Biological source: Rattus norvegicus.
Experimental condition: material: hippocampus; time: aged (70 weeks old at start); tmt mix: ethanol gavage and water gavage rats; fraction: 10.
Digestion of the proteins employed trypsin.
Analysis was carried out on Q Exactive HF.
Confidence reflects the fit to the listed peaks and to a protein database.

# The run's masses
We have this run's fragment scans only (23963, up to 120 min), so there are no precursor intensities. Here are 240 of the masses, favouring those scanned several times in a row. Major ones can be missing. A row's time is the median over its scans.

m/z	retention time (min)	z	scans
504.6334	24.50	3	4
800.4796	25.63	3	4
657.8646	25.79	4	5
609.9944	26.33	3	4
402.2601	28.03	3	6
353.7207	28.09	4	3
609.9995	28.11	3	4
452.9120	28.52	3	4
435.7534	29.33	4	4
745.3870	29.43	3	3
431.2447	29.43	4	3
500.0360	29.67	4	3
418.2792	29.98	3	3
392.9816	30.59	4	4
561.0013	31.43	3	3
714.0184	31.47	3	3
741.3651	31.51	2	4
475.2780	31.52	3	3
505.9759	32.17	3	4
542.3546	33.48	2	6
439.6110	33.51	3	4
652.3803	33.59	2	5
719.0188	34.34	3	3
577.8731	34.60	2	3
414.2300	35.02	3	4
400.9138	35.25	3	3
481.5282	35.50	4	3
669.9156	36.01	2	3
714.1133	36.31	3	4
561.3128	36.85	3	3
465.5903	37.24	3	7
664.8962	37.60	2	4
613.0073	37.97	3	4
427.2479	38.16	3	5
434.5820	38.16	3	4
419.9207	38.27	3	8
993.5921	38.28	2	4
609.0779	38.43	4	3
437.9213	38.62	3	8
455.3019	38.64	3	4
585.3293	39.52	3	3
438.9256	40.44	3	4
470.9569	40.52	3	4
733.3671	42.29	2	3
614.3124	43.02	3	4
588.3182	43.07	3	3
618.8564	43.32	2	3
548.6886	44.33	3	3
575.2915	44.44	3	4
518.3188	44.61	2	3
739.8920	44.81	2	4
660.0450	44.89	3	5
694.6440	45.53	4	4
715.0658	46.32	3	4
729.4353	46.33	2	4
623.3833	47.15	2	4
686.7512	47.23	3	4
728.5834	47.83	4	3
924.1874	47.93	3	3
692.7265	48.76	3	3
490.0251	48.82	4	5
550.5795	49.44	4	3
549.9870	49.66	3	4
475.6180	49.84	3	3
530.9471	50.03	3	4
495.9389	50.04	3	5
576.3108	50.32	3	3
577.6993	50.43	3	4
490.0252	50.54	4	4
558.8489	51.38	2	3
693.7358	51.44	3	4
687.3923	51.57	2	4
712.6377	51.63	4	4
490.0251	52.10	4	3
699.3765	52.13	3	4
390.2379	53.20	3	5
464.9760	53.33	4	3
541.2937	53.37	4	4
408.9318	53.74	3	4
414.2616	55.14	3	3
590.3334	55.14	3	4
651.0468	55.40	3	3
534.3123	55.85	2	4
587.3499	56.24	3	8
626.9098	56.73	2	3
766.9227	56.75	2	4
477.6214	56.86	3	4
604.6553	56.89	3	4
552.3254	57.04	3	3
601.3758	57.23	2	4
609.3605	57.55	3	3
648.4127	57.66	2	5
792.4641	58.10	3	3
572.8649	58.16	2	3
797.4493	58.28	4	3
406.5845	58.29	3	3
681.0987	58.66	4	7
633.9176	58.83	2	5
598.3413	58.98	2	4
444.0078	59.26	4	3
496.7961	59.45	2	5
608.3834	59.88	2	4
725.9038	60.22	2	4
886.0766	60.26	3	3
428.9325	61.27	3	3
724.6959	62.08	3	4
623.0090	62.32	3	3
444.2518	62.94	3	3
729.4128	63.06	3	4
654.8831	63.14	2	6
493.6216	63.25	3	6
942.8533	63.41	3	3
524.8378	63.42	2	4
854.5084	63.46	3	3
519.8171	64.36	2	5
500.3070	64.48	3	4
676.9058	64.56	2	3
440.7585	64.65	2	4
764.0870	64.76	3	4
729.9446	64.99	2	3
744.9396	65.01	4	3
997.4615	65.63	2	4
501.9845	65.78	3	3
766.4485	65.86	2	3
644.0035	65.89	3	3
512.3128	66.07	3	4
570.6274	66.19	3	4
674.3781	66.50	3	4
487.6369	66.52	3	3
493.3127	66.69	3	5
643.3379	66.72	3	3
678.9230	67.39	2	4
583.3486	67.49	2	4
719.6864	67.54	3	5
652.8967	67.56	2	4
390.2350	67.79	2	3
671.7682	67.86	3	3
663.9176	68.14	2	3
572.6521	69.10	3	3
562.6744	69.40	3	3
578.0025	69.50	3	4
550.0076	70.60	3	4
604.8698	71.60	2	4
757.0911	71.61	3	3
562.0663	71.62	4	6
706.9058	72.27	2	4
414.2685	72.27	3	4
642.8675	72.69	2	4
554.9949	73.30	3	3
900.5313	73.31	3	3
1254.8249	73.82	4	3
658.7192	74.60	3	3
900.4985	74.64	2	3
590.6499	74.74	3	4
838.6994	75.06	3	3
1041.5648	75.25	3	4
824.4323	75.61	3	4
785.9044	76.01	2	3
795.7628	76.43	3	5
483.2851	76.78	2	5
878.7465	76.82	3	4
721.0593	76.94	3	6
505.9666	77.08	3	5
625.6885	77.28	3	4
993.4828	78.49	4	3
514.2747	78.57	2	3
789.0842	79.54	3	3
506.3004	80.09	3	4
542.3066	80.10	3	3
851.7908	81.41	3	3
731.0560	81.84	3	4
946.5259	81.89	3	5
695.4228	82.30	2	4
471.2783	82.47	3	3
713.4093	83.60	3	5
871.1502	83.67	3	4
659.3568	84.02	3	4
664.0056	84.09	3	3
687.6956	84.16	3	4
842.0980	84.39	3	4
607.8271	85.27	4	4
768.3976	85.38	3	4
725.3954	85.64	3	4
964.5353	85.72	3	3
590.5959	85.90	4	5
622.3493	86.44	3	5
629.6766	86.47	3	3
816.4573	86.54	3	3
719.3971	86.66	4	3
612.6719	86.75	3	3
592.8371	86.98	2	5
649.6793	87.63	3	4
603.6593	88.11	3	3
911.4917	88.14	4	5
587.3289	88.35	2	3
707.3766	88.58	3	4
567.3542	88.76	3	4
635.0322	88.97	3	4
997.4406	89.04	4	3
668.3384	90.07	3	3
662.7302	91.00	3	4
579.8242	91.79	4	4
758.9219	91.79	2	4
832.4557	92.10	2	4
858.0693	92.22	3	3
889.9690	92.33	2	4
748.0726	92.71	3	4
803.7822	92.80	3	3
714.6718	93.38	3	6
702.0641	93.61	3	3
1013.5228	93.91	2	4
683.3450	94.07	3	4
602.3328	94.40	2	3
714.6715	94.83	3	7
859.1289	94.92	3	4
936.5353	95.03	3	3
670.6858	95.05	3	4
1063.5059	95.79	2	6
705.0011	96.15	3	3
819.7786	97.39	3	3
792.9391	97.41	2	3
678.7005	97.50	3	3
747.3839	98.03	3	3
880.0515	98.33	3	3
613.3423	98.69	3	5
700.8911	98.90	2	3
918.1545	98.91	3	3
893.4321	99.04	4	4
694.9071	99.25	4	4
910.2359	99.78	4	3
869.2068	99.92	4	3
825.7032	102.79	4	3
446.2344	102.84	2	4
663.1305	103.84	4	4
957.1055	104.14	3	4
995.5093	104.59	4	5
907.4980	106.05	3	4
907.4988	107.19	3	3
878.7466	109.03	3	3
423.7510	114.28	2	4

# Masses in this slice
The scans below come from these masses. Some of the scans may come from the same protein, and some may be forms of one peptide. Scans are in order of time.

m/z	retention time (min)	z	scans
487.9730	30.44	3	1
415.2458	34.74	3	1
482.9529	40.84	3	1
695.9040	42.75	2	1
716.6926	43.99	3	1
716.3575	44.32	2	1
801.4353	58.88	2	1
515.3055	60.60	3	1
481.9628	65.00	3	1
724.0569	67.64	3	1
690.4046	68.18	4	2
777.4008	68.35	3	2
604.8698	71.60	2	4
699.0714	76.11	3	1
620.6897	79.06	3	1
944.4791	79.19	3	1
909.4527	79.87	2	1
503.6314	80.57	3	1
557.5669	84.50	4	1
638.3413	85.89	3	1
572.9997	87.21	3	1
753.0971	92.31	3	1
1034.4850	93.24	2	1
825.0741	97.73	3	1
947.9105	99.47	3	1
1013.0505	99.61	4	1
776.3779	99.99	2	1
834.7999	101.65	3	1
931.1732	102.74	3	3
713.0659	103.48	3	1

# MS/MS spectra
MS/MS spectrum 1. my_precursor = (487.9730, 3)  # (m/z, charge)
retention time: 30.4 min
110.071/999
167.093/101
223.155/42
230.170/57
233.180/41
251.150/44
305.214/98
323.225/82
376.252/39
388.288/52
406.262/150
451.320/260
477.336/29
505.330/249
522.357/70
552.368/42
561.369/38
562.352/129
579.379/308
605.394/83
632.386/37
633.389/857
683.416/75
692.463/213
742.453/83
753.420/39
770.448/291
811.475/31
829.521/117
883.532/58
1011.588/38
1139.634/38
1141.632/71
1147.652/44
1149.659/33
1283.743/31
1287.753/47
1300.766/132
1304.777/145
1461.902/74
Fragment assignments: imm. H = 110.071, b3+ = 633.389, y2+ = 579.379, b4+ = 770.448, y1+ = 451.320, b2+ = 505.330, y3+ = 692.463, b1+ = 406.262, y2-NH3+ = 562.352, y4+ = 829.521, tag ion = 305.214, a3+ = 605.394, a4+ = 742.453, parent+ = 1461.902, b5+ = 883.532, int(HL) = 251.150, int(HL-CO) = 223.155, b4-NH3+ = 753.420, b6+ = 1011.588, y2-H2O+ = 561.369, a2+ = 477.336
Possible peptides:
- [+304.2071]-TVQHLQK[+304.2071] (99%)

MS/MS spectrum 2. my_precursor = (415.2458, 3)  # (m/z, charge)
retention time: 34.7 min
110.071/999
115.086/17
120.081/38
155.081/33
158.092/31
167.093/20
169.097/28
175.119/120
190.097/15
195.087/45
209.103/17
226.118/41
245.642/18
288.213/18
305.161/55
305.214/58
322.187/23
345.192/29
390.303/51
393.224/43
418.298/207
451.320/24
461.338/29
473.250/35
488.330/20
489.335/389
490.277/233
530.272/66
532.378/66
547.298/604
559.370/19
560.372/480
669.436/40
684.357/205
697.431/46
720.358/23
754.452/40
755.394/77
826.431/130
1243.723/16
Fragment assignments: imm. H = 110.071, y5+ = 547.298, b3+ = 560.372, b2+ = 489.335, y4+ = 490.277, b1+ = 418.298, y6+ = 684.357, y8+ = 826.431, y1+ = 175.119, y7+ = 755.394, y5-NH3+ = 530.272, a3+ = 532.378, tag ion = 305.214, y2-NH3+ = 305.161, a1+ = 390.303, b4+ = 697.431, int(HG) = 195.087, y3+ = 393.224, int(GPA) = 226.118, b5+ = 754.452, a4+ = 669.436, imm. F = 120.081, y4-NH3+ = 473.250, int(GP) = 155.081, y1-NH3+ = 158.092, a2+ = 461.338, int(PA) = 169.097, y2+ = 322.187, int(HG-CO) = 167.093, y4++ = 245.642, int(AH) = 209.103, parent+ = 1243.723
Possible peptides:
- [+304.2071]-LAAHGPAFR (99%)

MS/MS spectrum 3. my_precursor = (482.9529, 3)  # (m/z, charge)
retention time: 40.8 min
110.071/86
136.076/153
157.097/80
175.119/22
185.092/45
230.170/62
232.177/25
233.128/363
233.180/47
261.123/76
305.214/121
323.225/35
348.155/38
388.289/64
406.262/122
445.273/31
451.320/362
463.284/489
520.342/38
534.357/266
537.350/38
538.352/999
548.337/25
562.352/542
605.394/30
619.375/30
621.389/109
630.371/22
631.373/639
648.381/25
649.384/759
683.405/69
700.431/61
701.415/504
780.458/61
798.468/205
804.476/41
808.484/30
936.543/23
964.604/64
Fragment assignments: y2+ = 538.352, b4+ = 649.384, b4-H2O+ = 631.373, b3+ = 562.352, y3+ = 701.415, b2+ = 463.284, int(PY-CO) = 233.128, y1+ = 451.320, a3+ = 534.357, y4+ = 798.468, imm. Y = 136.076, b1+ = 406.262, tag ion = 305.214, a4+ = 621.389, int(GV) = 157.097, int(PY) = 261.123, y3-H2O+ = 683.405, y4-H2O+ = 780.458, int(SP) = 185.092, int(SPY) = 348.155, y2-H2O+ = 520.342, b2-H2O+ = 445.273
Possible peptides:
- [+304.2071]-TGVSPYSK[+304.2071] (99%)

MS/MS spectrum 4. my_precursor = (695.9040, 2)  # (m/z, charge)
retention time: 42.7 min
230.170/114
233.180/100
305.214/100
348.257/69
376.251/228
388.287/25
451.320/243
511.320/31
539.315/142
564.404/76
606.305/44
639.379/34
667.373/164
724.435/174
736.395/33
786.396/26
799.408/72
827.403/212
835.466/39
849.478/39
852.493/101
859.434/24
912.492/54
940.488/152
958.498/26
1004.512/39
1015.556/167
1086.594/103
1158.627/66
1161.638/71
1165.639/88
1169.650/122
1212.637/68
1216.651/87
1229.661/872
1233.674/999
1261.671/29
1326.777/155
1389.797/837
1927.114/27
Fragment assignments: y1+ = 451.320, b1+ = 376.251, y4+ = 724.435, y6+ = 1015.556, b3+ = 667.373, b6+ = 940.488, b2+ = 539.315, y5+ = 852.493, tag ion = 305.214, a1+ = 348.257, a6+ = 912.492, y5-NH3+ = 835.466, a3+ = 639.379, a2+ = 511.320
Possible peptides:
- [+304.2071]-AYQAAMK[+304.2071] (95%)

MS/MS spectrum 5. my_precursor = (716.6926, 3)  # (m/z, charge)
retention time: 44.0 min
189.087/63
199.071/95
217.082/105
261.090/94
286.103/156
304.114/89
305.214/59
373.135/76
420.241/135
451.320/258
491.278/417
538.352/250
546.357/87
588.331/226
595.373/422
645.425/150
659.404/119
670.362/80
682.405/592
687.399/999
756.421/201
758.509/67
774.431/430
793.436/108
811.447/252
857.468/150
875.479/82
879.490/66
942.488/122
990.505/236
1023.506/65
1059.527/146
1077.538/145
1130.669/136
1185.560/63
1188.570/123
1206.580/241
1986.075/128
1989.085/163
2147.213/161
Fragment assignments: b4+ = 687.399, y4+ = 682.405, b5+ = 774.431, y3+ = 595.373, b2+ = 491.278, y1+ = 451.320, y5+ = 811.447, y2+ = 538.352, b9+ = 1206.580, b7+ = 990.505, b3+ = 588.331, b5-H2O+ = 756.421, int(STD-H2O) = 286.103, b6-H2O+ = 857.468, b8-H2O+ = 1059.527, b8+ = 1077.538, b1+ = 420.241, b9-H2O+ = 1188.570, y6+ = 942.488, a4+ = 659.404, y5-H2O+ = 793.436, int(TD) = 217.082, int(TD-H2O) = 199.071, int(EM) = 261.090, int(STD) = 304.114, b6+ = 875.479, int(ST) = 189.087, tag ion = 305.214
Possible peptides:
- [+304.2071]-DAPVSTDSEMESGSK[+304.2071] (99%)

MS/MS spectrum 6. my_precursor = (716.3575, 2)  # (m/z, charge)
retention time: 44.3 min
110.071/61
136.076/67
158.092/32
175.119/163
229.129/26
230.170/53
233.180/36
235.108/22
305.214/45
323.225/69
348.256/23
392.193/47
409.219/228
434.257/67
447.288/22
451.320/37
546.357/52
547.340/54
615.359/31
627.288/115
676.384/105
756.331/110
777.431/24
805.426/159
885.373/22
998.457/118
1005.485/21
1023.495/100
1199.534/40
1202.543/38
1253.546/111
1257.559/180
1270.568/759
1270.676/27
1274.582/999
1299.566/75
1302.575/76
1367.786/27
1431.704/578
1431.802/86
Fragment assignments: parent+ = 1431.704, y3+ = 409.219, y1+ = 175.119, b4+ = 805.426, y7+ = 998.457, y4+ = 627.288, y5+ = 756.331, b3+ = 676.384, b5+ = 1023.495, imm. Y = 136.076, b1+ = 434.257, b2+ = 547.340, y3-NH3+ = 392.193, tag ion = 305.214, y1-NH3+ = 158.092, y2-NH3+ = 229.129, a4+ = 777.431, y6+ = 885.373, b5-H2O+ = 1005.485
Possible peptides:
- [+304.2071]-ELEEW[+31.9898]YAR (90%)

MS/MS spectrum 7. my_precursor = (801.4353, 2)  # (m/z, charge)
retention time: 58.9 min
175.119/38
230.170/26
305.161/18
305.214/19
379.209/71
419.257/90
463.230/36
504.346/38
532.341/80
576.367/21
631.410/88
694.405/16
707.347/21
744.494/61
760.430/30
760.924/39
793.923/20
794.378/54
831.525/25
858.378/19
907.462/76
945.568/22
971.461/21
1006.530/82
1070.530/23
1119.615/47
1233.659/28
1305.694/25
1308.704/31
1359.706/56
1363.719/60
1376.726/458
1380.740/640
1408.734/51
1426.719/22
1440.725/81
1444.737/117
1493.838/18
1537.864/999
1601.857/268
Fragment assignments: parent+ = 1601.857, b1+ = 419.257, b3+ = 631.410, y10-CH4SO+ = 1006.530, b2+ = 532.341, y9-CH4SO+ = 907.462, b4+ = 744.494, y8-CH4SO+ = 794.378, y11-CH4SO+ = 1119.615, y1+ = 175.119, a2+ = 504.346, b5+ = 831.525, y10+ = 1070.530, b7+ = 945.568, y9+ = 971.461, y7-CH4SO+ = 707.347, tag ion = 305.214, y8+ = 858.378, y2-NH3+ = 305.161
Possible peptides:
- [+304.2071]-NIVLSGGSTM[+15.9949]FR (90%)

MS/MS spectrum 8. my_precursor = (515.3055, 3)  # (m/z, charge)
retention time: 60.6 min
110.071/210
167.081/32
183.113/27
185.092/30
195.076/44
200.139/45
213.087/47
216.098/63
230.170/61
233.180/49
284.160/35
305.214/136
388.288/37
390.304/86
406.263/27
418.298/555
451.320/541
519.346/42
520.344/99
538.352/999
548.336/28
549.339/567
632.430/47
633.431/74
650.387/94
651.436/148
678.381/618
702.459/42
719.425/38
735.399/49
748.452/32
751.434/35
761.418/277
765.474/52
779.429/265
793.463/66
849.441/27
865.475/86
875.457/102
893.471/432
Fragment assignments: y2+ = 538.352, b3+ = 678.381, b2+ = 549.339, b1+ = 418.298, y1+ = 451.320, b5+ = 893.471, b4-H2O+ = 761.418, b4+ = 779.429, y3+ = 651.436, tag ion = 305.214, b5-H2O+ = 875.457, y2-H2O+ = 520.344, a3+ = 650.387, a1+ = 390.304, a5+ = 865.475, y3-H2O+ = 633.431, int(TN) = 216.098, y4+ = 765.474, a4+ = 751.434, y4-NH3+ = 748.452
Possible peptides:
- [+304.2071]-LMETNLSK[+304.2071] (99%)

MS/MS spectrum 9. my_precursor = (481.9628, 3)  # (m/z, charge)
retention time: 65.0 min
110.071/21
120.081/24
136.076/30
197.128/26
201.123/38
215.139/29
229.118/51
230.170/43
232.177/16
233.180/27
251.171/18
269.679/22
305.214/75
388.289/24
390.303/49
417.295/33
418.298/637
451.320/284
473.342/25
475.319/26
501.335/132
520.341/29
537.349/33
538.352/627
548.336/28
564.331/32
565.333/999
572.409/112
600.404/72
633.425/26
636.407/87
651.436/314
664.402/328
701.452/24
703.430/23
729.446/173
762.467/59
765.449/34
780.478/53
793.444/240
Fragment assignments: b2+ = 565.333, b1+ = 418.298, y2+ = 538.352, b3+ = 664.402, y3+ = 651.436, y1+ = 451.320, b4+ = 793.444, b4-CH4SO+ = 729.446, b2-CH4SO+ = 501.335, a3+ = 636.407, tag ion = 305.214, b3-CH4SO+ = 600.404, y4-H2O+ = 762.467, y4+ = 780.478, int(VE) = 229.118, a1+ = 390.303, int(LS) = 201.123, a4+ = 765.449, y2-H2O+ = 520.341, y3-H2O+ = 633.425, y2++ = 269.679
Possible peptides:
- [+304.2071]-LM[+15.9949]VELSK[+304.2071] (98%)

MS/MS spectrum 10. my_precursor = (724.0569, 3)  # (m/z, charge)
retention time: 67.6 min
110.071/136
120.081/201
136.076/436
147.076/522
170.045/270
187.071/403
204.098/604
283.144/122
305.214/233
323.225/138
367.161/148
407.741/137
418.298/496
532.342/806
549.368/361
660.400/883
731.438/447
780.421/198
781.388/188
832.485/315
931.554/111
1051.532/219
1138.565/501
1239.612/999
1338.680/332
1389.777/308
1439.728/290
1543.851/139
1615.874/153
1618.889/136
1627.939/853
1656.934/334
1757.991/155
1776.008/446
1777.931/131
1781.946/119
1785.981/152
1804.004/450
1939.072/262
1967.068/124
Fragment assignments: y11+ = 1239.612, b3+ = 660.400, b2+ = 532.342, y2+ = 204.098, y1+ = 147.076, y10+ = 1138.565, b1+ = 418.298, b14+ = 1804.004, b4+ = 731.438, a14+ = 1776.008, imm. Y = 136.076, y2-NH3+ = 187.071, b13+ = 1656.934, y12+ = 1338.680, b5+ = 832.485, b10+ = 1389.777, y13+ = 1439.728, a15+ = 1939.072, tag ion = 305.214, y9+ = 1051.532, imm. F = 120.081, y7+ = 781.388, b14-H2O+ = 1785.981, y3+ = 367.161, b12+ = 1543.851, b15+ = 1967.068, b6+ = 931.554
Possible peptides:
- [+304.2071]-LNQATVTSNRPGLFYGQ (99%)

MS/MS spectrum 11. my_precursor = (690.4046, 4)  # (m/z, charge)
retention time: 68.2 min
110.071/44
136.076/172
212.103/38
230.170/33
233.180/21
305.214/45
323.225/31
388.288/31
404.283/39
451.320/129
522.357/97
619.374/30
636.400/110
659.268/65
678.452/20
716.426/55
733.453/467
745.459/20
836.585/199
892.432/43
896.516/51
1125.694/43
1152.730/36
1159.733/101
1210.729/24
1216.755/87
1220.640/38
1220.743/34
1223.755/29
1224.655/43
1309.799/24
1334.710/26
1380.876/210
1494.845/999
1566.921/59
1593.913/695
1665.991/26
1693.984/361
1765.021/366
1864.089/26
Fragment assignments: b8+ = 1494.845, b9+ = 1593.913, y4+ = 733.453, b2+ = 836.585, imm. Y = 136.076, y1+ = 451.320, y3+ = 636.400, b5+ = 1159.733, y2+ = 522.357, b6+ = 1216.755, int(PPEGYD) = 659.268, y4-NH3+ = 716.426, y5+ = 896.516, tag ion = 305.214, b1+ = 404.283, int(PN) = 212.103, y3-NH3+ = 619.374
Possible peptides:
- [+304.2071]-VK[+304.2071]PPEGYDVVAVYPNAK[+304.2071] (99%)

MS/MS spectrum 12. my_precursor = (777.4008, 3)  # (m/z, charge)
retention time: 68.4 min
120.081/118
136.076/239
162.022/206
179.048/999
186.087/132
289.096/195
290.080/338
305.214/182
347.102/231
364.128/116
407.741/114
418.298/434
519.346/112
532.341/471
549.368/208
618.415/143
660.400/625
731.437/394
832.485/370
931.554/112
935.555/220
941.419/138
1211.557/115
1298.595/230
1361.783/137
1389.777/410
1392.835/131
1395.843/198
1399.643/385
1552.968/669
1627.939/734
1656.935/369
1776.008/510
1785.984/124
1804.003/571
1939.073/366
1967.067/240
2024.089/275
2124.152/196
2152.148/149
Relative to scan 10, this peptide measures about 160.03 Da heavier. Shared peaks include that scan's b3+, b4+, b5+, b6+, b10+, b13+, b14+ and b15+. Moved by the same mass: scan 10's y2+ to 364.128 (y3+ here), y7+ to 941.419 (y8+ here), y9+ to 1211.557 (y10+ here), y10+ to 1298.595 (y11+ here), y11+ to 1399.643 (y12+ here).
Fragment assignments: y1+ = 179.048, b3+ = 660.400, b14+ = 1804.003, a14+ = 1776.008, b2+ = 532.341, b1+ = 418.298, b10+ = 1389.777, b4+ = 731.437, y12+ = 1399.643, b5+ = 832.485, b13+ = 1656.935, a15+ = 1939.073, y2-NH3+ = 290.080, b16+ = 2024.089, b15+ = 1967.067, imm. Y = 136.076, y3-NH3+ = 347.102, y11+ = 1298.595, a17+ = 2124.152, y2-H2O+ = 289.096, tag ion = 305.214, b17+ = 2152.148, y8+ = 941.419, a10+ = 1361.783, int(GQ) = 186.087, b14-H2O+ = 1785.984, imm. F = 120.081, y3+ = 364.128, y10+ = 1211.557, b6+ = 931.554
Possible peptides:
- [+304.2071]-LNQATVTSNRPGLFYGQC[+57.0215] (99%)

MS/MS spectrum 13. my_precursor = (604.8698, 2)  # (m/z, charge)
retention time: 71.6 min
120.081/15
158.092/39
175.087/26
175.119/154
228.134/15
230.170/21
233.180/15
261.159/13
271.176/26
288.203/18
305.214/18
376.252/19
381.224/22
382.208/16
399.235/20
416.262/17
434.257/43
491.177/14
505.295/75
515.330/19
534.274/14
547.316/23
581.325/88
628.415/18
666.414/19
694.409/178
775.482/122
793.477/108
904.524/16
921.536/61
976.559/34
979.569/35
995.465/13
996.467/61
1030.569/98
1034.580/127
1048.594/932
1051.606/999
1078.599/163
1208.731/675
Fragment assignments: parent+ = 1208.731, b3+ = 694.409, y1+ = 175.119, y6+ = 775.482, b4+ = 793.477, b2+ = 581.325, b5+ = 921.536, b1+ = 434.257, y1-NH3+ = 158.092, y2-NH3+ = 271.176, y3-NH3+ = 399.235, y4+ = 515.330, a3+ = 666.414, y2+ = 288.203, y5+ = 628.415, tag ion = 305.214, y3+ = 416.262, imm. F = 120.081
Possible peptides:
- [+304.2071]-EFLVQLR (99%)

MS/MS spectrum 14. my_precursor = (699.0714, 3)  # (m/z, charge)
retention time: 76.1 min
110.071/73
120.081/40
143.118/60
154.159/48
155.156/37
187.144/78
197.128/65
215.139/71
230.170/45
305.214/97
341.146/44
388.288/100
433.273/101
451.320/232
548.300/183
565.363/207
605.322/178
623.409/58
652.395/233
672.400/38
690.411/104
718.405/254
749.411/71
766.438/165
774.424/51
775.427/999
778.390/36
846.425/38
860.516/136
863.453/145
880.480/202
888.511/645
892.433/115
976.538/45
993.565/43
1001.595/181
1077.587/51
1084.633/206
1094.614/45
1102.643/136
Fragment assignments: b5+ = 775.427, b6+ = 888.511, b4+ = 718.405, y3+ = 652.395, y1+ = 451.320, y2+ = 565.363, b8-H2O+ = 1084.633, y5+ = 880.480, b2+ = 548.300, b7+ = 1001.595, b3+ = 605.322, y4+ = 766.438, y5-NH3+ = 863.453, b8+ = 1102.643, a6+ = 860.516, a4+ = 690.411, b1+ = 433.273, tag ion = 305.214, int(LT-CO) = 187.144, int(LT) = 215.139, y4-NH3+ = 749.411, int(LT-H2O) = 197.128, y7-NH3+ = 1077.587, y7+ = 1094.614, y6-NH3+ = 976.538, y6+ = 993.565
Possible peptides:
- [+304.2071]-QN[+0.9840]GIGILTLNNSNK[+304.2071] (99%)

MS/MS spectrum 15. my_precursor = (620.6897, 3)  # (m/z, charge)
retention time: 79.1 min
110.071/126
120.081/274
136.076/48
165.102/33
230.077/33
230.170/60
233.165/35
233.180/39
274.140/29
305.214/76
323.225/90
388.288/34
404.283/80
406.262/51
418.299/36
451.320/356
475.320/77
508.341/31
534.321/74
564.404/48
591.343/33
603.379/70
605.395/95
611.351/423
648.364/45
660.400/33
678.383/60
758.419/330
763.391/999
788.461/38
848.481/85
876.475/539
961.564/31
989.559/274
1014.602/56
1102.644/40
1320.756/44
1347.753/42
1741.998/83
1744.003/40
Fragment assignments: b5+ = 763.391, b6+ = 876.475, y2+ = 611.351, y1+ = 451.320, y3+ = 758.419, imm. F = 120.081, b7+ = 989.559, a6+ = 848.481, tag ion = 305.214, b2+ = 534.321, b1+ = 406.262, b4+ = 648.364, b8+ = 1102.644, b3+ = 591.343, int(GGD) = 230.077, a7+ = 961.564
Possible peptides:
- [+304.2071]-TQGGDILLFC[+57.0215]K[+304.2071] (99%)

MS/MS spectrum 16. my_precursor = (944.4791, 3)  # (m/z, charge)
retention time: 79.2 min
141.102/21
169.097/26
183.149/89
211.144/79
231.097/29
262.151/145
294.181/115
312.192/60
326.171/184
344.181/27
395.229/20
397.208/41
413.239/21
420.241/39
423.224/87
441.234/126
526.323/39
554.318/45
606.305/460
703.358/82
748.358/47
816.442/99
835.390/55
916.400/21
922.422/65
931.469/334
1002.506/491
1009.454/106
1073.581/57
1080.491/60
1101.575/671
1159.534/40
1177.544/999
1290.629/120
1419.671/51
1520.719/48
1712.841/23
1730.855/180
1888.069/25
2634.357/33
Fragment assignments: y12+ = 1177.544, b8+ = 1101.575, b7+ = 1002.506, b3+ = 606.305, b6+ = 931.469, int(PID) = 326.171, y17+ = 1730.855, y2+ = 262.151, int(PLTE) = 441.234, y13+ = 1290.629, int(PLT-H2O) = 294.181, y10+ = 1009.454, b5+ = 816.442, int(PI-CO) = 183.149, b4+ = 703.358, int(PI) = 211.144, y9+ = 922.422, y11+ = 1080.491, int(PLT) = 312.192, a8+ = 1073.581, y8+ = 835.390, y14+ = 1419.671, y15+ = 1520.719, y7+ = 748.358, int(PLTEL) = 554.318, int(GEPI) = 397.208, y12-H2O+ = 1159.534, b1+ = 420.241, int(TE) = 231.097, int(LTE) = 344.181, int(PA) = 169.097, y17-H2O+ = 1712.841, int(PA-CO) = 141.102
Possible peptides:
- [+304.2071]-DGEPIDAVPLTELPASSSGSVQDSR (99%)

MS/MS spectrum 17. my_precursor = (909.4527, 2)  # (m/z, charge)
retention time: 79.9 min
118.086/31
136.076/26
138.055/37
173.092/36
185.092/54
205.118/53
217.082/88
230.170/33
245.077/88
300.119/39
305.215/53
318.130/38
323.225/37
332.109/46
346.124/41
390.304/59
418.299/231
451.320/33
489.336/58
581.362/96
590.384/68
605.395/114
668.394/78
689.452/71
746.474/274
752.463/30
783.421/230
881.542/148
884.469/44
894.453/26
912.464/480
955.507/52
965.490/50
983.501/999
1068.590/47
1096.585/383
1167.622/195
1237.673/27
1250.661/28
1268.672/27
Fragment assignments: b6+ = 983.501, b5+ = 912.464, b7+ = 1096.585, b1+ = 418.299, b4+ = 783.421, b8+ = 1167.622, b2+ = 581.362, int(DE) = 245.077, int(TD) = 217.082, b3+ = 668.394, a1+ = 390.304, tag ion = 305.215, y2+ = 205.118, a6+ = 955.507, b6-H2O+ = 965.490, a7+ = 1068.590, int(SDE) = 332.109, a5+ = 884.469, int(TDE) = 346.124, int(TTD-H2O) = 300.119, int(TTD) = 318.130, int(AT) = 173.092, y1+ = 118.086, b9-H2O+ = 1250.661, b9+ = 1268.672, imm. Y = 136.076, b5-H2O+ = 894.453
Possible peptides:
- [+304.2071]-IYSDEALATTDESV (99%)

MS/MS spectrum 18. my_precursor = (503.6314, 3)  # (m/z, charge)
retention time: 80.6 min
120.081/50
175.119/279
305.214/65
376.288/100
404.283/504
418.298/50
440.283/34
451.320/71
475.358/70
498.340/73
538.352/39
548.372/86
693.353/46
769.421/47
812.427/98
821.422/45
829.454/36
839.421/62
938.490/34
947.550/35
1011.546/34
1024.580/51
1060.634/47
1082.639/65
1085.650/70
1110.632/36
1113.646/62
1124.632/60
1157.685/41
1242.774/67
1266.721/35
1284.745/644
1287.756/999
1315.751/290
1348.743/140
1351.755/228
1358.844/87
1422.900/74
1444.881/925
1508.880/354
Fragment assignments: b1+ = 404.283, parent+ = 1508.880, y1+ = 175.119, a1+ = 376.288, y4+ = 498.340, a2+ = 475.358, tag ion = 305.214, b7+ = 1124.632, b7-CH4SO+ = 1060.634, b8-CH4SO+ = 1157.685, y7-CH4SO+ = 829.454, b6-CH4SO+ = 947.550, b6+ = 1011.546
Possible peptides:
- [+304.2071]-VVLPM[+15.9949]ELPIR and a sodium ion in place of a proton (+21.982 Da), position not fixed by the fragments (30%)
- another sequence or form (70%)

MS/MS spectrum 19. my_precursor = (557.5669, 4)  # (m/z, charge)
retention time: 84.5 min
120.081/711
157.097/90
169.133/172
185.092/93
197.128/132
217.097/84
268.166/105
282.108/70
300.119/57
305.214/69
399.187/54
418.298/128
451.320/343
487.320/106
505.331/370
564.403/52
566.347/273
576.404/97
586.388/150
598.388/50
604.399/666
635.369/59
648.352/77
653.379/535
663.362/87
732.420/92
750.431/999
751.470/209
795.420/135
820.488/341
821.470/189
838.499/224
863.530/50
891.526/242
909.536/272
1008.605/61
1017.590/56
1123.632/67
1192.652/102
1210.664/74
Fragment assignments: y4+ = 750.431, imm. F = 120.081, b3+ = 604.399, y3+ = 653.379, b2+ = 505.331, y1+ = 451.320, b5-H2O+ = 820.488, y2+ = 566.347, b6+ = 909.536, b6-H2O+ = 891.526, b5+ = 838.499, b4+ = 751.470, y5+ = 821.470, int(PV-CO) = 169.133, b3-H2O+ = 586.388, int(PV) = 197.128, b1+ = 418.298, b2-H2O+ = 487.320, int(PVA) = 268.166, b9-H2O+ = 1192.652, a3+ = 576.404, int(SP) = 185.092, y4-H2O+ = 732.420, int(SP-CO) = 157.097, b9+ = 1210.664, int(DSP-H2O) = 282.108, tag ion = 305.214, b8+ = 1123.632, b7+ = 1008.605, y3-H2O+ = 635.369, int(DSP) = 300.119, y7+ = 1017.590, int(VDSP) = 399.187
Possible peptides:
- [+304.2071]-LSVFSAVDSPVAPSDK[+304.2071] (99%)

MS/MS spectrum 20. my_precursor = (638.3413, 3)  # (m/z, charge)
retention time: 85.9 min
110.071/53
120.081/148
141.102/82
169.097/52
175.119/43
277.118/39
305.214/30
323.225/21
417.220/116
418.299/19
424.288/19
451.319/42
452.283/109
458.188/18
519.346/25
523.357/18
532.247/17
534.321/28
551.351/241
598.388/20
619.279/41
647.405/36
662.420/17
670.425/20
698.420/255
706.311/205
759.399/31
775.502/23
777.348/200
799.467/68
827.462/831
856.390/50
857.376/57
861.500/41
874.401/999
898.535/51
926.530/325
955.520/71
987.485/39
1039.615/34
Fragment assignments: y8+ = 874.401, b4+ = 827.462, b5+ = 926.530, b3+ = 698.420, b2+ = 551.351, y6+ = 706.311, y7+ = 777.348, imm. F = 120.081, y3+ = 417.220, b1+ = 452.283, int(PA-CO) = 141.102, a4+ = 799.467, y8-NH3+ = 857.376, int(PA) = 169.097, a5+ = 898.535, y8-H2O+ = 856.390, y1+ = 175.119, y5+ = 619.279, y9+ = 987.485, int(FE) = 277.118, b6+ = 1039.615, tag ion = 305.214, a3+ = 670.425, a1+ = 424.288, int(PASSD) = 458.188, a2+ = 523.357, y4+ = 532.247
Possible peptides:
- [+304.2071]-FVFEVIPASSDQNR (99%)

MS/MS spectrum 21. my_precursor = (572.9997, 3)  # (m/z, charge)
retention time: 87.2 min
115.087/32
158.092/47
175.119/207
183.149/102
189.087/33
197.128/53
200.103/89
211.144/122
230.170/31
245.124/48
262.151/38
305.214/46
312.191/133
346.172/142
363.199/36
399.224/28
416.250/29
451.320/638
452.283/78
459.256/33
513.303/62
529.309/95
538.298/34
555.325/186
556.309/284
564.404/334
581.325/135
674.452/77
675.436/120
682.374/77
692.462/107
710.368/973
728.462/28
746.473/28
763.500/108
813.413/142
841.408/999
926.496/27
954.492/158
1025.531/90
Fragment assignments: b4+ = 841.408, b3+ = 710.368, y1+ = 451.320, y2+ = 564.404, b5+ = 954.492, a4+ = 813.413, b2+ = 581.325, y3-NH3+ = 675.436, y4+ = 763.500, y3+ = 692.462, b6+ = 1025.531, int(AQ) = 200.103, b1+ = 452.283, y3-H2O+ = 674.452, a3+ = 682.374, tag ion = 305.214, y4-NH3+ = 746.473, a5+ = 926.496
Possible peptides:
- [+304.2071]-FEEMIAQIK[+304.2071] (99%)

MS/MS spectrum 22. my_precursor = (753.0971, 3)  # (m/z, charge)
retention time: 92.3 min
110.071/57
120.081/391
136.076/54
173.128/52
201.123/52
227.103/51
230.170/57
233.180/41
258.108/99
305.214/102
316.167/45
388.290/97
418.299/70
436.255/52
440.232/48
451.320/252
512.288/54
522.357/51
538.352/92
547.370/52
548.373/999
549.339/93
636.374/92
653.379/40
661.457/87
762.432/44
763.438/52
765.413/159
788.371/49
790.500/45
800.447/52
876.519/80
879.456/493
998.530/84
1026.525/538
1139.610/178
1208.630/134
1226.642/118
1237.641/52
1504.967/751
Fragment assignments: y2+ = 548.373, b6+ = 1026.525, b5+ = 879.456, imm. F = 120.081, y1+ = 451.320, b7+ = 1139.610, b4+ = 765.413, b8-H2O+ = 1208.630, b8+ = 1226.642, tag ion = 305.214, int(QE) = 258.108, b2+ = 549.339, b3+ = 636.374, y3+ = 661.457, a6+ = 998.530, int(LS-CO) = 173.128, b1+ = 436.255, int(LS) = 201.123, y4+ = 790.500
Possible peptides:
- [+304.2071]-MLSENFISLQEIPK[+304.2071] (99%)

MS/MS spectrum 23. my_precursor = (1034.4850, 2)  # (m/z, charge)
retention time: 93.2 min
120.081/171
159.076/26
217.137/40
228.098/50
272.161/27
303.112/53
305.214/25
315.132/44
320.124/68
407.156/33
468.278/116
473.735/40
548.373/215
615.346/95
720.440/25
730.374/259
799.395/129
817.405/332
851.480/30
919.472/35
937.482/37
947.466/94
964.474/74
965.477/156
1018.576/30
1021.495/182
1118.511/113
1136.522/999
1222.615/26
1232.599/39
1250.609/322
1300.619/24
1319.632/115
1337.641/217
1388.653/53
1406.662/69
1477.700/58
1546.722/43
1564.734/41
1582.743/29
Fragment assignments: none made
Possible peptides: unknown

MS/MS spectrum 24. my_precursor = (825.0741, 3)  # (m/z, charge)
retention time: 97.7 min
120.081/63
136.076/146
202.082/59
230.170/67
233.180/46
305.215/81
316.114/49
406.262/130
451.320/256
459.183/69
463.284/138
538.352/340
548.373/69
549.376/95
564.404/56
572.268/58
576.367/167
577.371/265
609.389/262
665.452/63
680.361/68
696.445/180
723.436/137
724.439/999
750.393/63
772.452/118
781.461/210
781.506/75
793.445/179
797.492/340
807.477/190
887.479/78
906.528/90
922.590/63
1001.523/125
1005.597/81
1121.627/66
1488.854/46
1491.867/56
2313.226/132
Fragment assignments: y2+ = 538.352, y3+ = 609.389, y1+ = 451.320, imm. Y = 136.076, y6+ = 1001.523, y4+ = 772.452, tag ion = 305.215, y5+ = 887.479, b4+ = 459.183, b2+ = 202.082, b5+ = 572.268, int(GEE) = 316.114
Possible peptides:
- NSEQIMEVGEELINDYASK[+304.2071] (99%)

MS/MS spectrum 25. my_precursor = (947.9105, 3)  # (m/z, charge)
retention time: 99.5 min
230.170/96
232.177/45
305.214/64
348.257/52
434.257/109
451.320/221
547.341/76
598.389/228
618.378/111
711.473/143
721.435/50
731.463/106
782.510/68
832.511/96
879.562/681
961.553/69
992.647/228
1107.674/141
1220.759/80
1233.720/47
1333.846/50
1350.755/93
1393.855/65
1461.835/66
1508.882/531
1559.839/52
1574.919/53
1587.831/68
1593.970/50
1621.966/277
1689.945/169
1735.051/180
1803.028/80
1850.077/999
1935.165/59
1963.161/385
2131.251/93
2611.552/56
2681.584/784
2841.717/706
Fragment assignments: b11+ = 1850.077, parent+ = 2841.717, y5+ = 879.562, b8+ = 1508.882, b12+ = 1963.161, b9+ = 1621.966, y6+ = 992.647, y2+ = 598.389, y1+ = 451.320, b10+ = 1735.051, y3+ = 711.473, y7+ = 1107.674, b3+ = 618.378, b1+ = 434.257, b4+ = 731.463, b5+ = 832.511, b14+ = 2131.251, y8+ = 1220.759, b2+ = 547.341, b6+ = 961.553, y4+ = 782.510, b7+ = 1393.855, tag ion = 305.214, a12+ = 1935.165, y9+ = 1333.846, a9+ = 1593.970
Possible peptides:
- [+304.2071]-ELALTEK[+304.2071]DIIDLPALFK[+304.2071] (99%)

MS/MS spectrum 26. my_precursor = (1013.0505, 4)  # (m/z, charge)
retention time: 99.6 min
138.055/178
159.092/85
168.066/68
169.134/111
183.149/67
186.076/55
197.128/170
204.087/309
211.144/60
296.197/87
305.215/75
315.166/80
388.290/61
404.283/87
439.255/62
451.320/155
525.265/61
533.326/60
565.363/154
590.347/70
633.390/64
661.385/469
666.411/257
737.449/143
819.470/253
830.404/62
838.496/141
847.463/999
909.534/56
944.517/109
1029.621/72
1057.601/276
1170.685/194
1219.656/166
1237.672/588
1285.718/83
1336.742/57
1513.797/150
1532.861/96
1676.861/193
Fragment assignments: b5+ = 847.463, y10+ = 1237.672, b4+ = 661.385, b7+ = 1057.601, y3+ = 666.411, a5+ = 819.470, b8+ = 1170.685, b12+ = 1676.861, int(VP) = 197.128, y10-H2O+ = 1219.656, y1+ = 451.320, y2+ = 565.363, b11+ = 1513.797, y4+ = 737.449, y5+ = 838.496, int(VP-CO) = 169.134, b6+ = 944.517, y13+ = 1532.861, b1+ = 404.283, int(VPV) = 296.197, imm. W = 159.092, b9+ = 1285.718, int(SVQ) = 315.166, tag ion = 305.215, b3+ = 590.347, int(PL-CO) = 183.149, a4+ = 633.390, int(PLID) = 439.255, int(PL) = 211.144, b2+ = 533.326, y11+ = 1336.742, y6+ = 909.534
Possible peptides:
- [+304.2071]-VEGAWPLIDNNYLSVQVTNVPVVPGSSATATNK[+304.2071] (99%)

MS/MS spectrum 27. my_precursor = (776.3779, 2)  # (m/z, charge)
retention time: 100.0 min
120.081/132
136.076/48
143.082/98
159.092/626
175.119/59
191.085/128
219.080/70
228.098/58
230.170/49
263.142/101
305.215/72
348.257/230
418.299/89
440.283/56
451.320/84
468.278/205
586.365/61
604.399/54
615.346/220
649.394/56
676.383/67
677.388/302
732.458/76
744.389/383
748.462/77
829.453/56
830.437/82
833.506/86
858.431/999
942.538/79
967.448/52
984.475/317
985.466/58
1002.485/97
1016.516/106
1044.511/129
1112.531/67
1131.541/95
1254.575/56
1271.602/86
Fragment assignments: b4+ = 858.431, imm. W = 159.092, b3+ = 744.389, b2+ = 615.346, b1+ = 468.278, imm. F = 120.081, b5+ = 1044.511, int(SM-CO) = 191.085, a5+ = 1016.516, y2+ = 263.142, b6+ = 1131.541, b8-H2O+ = 1271.602, a4+ = 830.437, tag ion = 305.215, int(SM) = 219.080, a1+ = 440.283, imm. Y = 136.076
Possible peptides:
- [+304.2071]-YFENWSASMI (99%)
Probably co-isolated: [+304.2071]-ISVQTPVDQLLQDGLQLR, charge 3, m/z 776.45; its peaks: y1+ = 175.119, y5+ = 586.365, b3+ = 604.399, b4+ = 732.458, y7+ = 829.453, b5+ = 833.506, y8+ = 942.538

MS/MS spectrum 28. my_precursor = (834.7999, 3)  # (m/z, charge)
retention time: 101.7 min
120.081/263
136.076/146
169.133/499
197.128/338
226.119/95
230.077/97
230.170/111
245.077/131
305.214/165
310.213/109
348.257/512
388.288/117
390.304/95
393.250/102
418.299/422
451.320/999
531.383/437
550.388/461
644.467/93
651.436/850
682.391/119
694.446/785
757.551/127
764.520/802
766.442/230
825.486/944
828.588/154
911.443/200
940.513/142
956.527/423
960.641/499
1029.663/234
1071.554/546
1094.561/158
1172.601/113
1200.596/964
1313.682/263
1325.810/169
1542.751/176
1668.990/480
Fragment assignments: y1+ = 451.320, b7+ = 1200.596, b4+ = 825.486, y3+ = 651.436, y4+ = 764.520, b3+ = 694.446, b6+ = 1071.554, int(PV-CO) = 169.133, y6+ = 960.641, y2+ = 550.388, b2+ = 531.383, b5+ = 956.527, b1+ = 418.299, int(PV) = 197.128, b8+ = 1313.682, b10+ = 1542.751, tag ion = 305.214, imm. Y = 136.076, int(DE) = 245.077, a7+ = 1172.601, int(PVL) = 310.213, int(NN[+0.9840]) = 230.077, a1+ = 390.304
Possible peptides:
- [+304.2071]-ILYMMDEINN[+0.9840]PVLTVK[+304.2071] (65%)
- [+304.2071]-ILYMMDEIN[+0.9840]NPVLTVK[+304.2071] (35%)
The fragments leave the site open.

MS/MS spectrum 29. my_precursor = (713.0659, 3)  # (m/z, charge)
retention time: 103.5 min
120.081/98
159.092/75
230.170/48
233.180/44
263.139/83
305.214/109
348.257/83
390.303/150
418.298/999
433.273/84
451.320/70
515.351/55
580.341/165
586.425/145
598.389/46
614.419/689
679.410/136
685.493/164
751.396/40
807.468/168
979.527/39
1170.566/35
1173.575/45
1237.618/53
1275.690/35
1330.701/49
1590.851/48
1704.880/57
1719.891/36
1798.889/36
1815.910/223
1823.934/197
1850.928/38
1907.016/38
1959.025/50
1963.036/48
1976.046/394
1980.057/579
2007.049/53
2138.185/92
Fragment assignments: none made
Possible peptides: no peptide assigned

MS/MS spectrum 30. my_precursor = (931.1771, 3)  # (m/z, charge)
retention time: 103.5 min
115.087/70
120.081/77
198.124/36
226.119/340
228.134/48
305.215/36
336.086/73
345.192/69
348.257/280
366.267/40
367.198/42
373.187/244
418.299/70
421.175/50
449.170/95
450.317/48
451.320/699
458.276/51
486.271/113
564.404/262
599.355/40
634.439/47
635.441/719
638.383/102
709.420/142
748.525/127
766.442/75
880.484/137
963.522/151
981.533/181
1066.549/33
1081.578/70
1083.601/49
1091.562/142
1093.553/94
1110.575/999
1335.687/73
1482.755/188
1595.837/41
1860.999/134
Fragment assignments: b8+ = 1110.575, y3+ = 635.441, y1+ = 451.320, int(PQ) = 226.119, y2+ = 564.404, int(PQF) = 373.187, b11+ = 1482.755, b7+ = 981.533, b7-H2O+ = 963.522, b4+ = 709.420, b6+ = 880.484, y4+ = 748.525, int(PQFI) = 486.271, b3+ = 638.383, int(IPSC[+47.9847]) = 449.170, b8-NH3+ = 1093.553, imm. F = 120.081, b5+ = 766.442, int(PSC[+47.9847]) = 336.086, b10+ = 1335.687, b1+ = 418.299, y7+ = 1083.601, b12+ = 1595.837, int(PQFII) = 599.355, int(PQ-CO) = 198.124, tag ion = 305.215
Possible peptides:
- [+304.2071]-LGYAGNTEPQFIIPSC[+47.9847]IAIK[+304.2071] (85%)
- another sequence or form (15%)

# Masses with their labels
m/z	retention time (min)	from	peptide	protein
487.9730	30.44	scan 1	[+304.2071]-TVQHLQK[+304.2071]	Arhgap25
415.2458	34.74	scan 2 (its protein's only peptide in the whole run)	[+304.2071]-LAAHGPAFR	Enpp4 (rests on one peptide)
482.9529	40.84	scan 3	[+304.2071]-TGVSPYSK[+304.2071]	Trim9
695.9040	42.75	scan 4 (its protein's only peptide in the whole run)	[+304.2071]-AYQAAMK[+304.2071]	Ccnt1 (rests on one peptide)
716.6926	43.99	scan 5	[+304.2071]-DAPVSTDSEMESGSK[+304.2071]	Arhgap25
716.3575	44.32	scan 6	[+304.2071]-ELEEW[+31.9898]YAR	Clta
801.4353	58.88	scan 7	[+304.2071]-NIVLSGGSTM[+15.9949]FR	Actr3
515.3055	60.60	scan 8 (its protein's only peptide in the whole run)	[+304.2071]-LMETNLSK[+304.2071]	Nrip3 (rests on one peptide)
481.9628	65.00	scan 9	[+304.2071]-LM[+15.9949]VELSK[+304.2071]	Cct5
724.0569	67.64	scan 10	[+304.2071]-LNQATVTSNRPGLFYGQ	Mt-co2
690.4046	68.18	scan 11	[+304.2071]-VK[+304.2071]PPEGYDVVAVYPNAK[+304.2071]	Pdlim4
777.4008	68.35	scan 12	[+304.2071]-LNQATVTSNRPGLFYGQC[+57.0215]	Mt-co2
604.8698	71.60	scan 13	[+304.2071]-EFLVQLR	Trim9
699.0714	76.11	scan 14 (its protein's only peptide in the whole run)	[+304.2071]-QN[+0.9840]GIGILTLNNSNK[+304.2071]	Echdc1 (rests on one peptide)
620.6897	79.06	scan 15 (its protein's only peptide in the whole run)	[+304.2071]-TQGGDILLFC[+57.0215]K[+304.2071]	Atp11c (rests on one peptide)
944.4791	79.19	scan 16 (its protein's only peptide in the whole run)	[+304.2071]-DGEPIDAVPLTELPASSSGSVQDSR	Igsf21 (rests on one peptide)
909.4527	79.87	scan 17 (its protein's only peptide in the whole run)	[+304.2071]-IYSDEALATTDESV	Fastkd2 (rests on one peptide)
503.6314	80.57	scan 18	[+304.2071]-VVLPM[+15.9949]ELPIR plus a sodium ion in place of a proton (+21.982 Da), site not determined (only a guess)	Mt-co2, if the peptide is right
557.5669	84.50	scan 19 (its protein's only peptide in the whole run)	[+304.2071]-LSVFSAVDSPVAPSDK[+304.2071]	Pitrm1 (rests on one peptide)
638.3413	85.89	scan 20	[+304.2071]-FVFEVIPASSDQNR	Arhgap25
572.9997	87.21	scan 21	[+304.2071]-FEEMIAQIK[+304.2071]	Cct5
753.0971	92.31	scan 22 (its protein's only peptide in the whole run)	[+304.2071]-MLSENFISLQEIPK[+304.2071]	Polr3c (rests on one peptide)
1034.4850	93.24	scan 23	no label	-
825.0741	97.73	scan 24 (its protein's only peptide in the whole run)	NSEQIMEVGEELINDYASK[+304.2071]	Emc2 (rests on one peptide)
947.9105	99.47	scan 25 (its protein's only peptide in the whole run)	[+304.2071]-ELALTEK[+304.2071]DIIDLPALFK[+304.2071]	Padi2 (rests on one peptide)
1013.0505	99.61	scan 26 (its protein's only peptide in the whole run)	[+304.2071]-VEGAWPLIDNNYLSVQVTNVPVVPGSSATATNK[+304.2071]	Rgmb (rests on one peptide)
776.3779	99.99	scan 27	[+304.2071]-YFENWSASMI	Mt-co2
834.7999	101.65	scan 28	[+304.2071]-ILYMMDEINN[+0.9840]PVLTVK[+304.2071] (site uncertain)	Mt-co2
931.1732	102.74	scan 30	[+304.2071]-LGYAGNTEPQFIIPSC[+47.9847]IAIK[+304.2071]	Actr3
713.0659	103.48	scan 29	no label	-

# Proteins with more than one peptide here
- Scans 1, 5 and 20: 3 peptides of Rho GTPase activating protein 25 (Arhgap25, A0A8I6A5M6). These scans cover residues 112-125, 532-546 and 559-565 of its 650 residues.
- Scans 3 and 13: 2 peptides of E3 ubiquitin-protein ligase TRIM9 (Trim9, Q91ZY8). These scans cover residues 293-299 and 519-526 of its 710 residues.
- Scans 7 and 30: 2 peptides of Actin-related protein 3 (Actr3, Q4V7C7). These scans cover residues 19-38 and 318-329 of its 418 residues.
- Scans 9 and 21: 2 peptides of T-complex protein 1 subunit epsilon (Cct5, Q68FQ0). These scans cover residues 90-96 and 285-293 of its 541 residues.
- Scans 10, 12, 27 and 28: 4 peptides of Cytochrome c oxidase subunit 2 (Mt-co2, P00406). These scans cover residues 83-98, 179-196 and 218-227 of its 227 residues. Scan 18 may belong here too.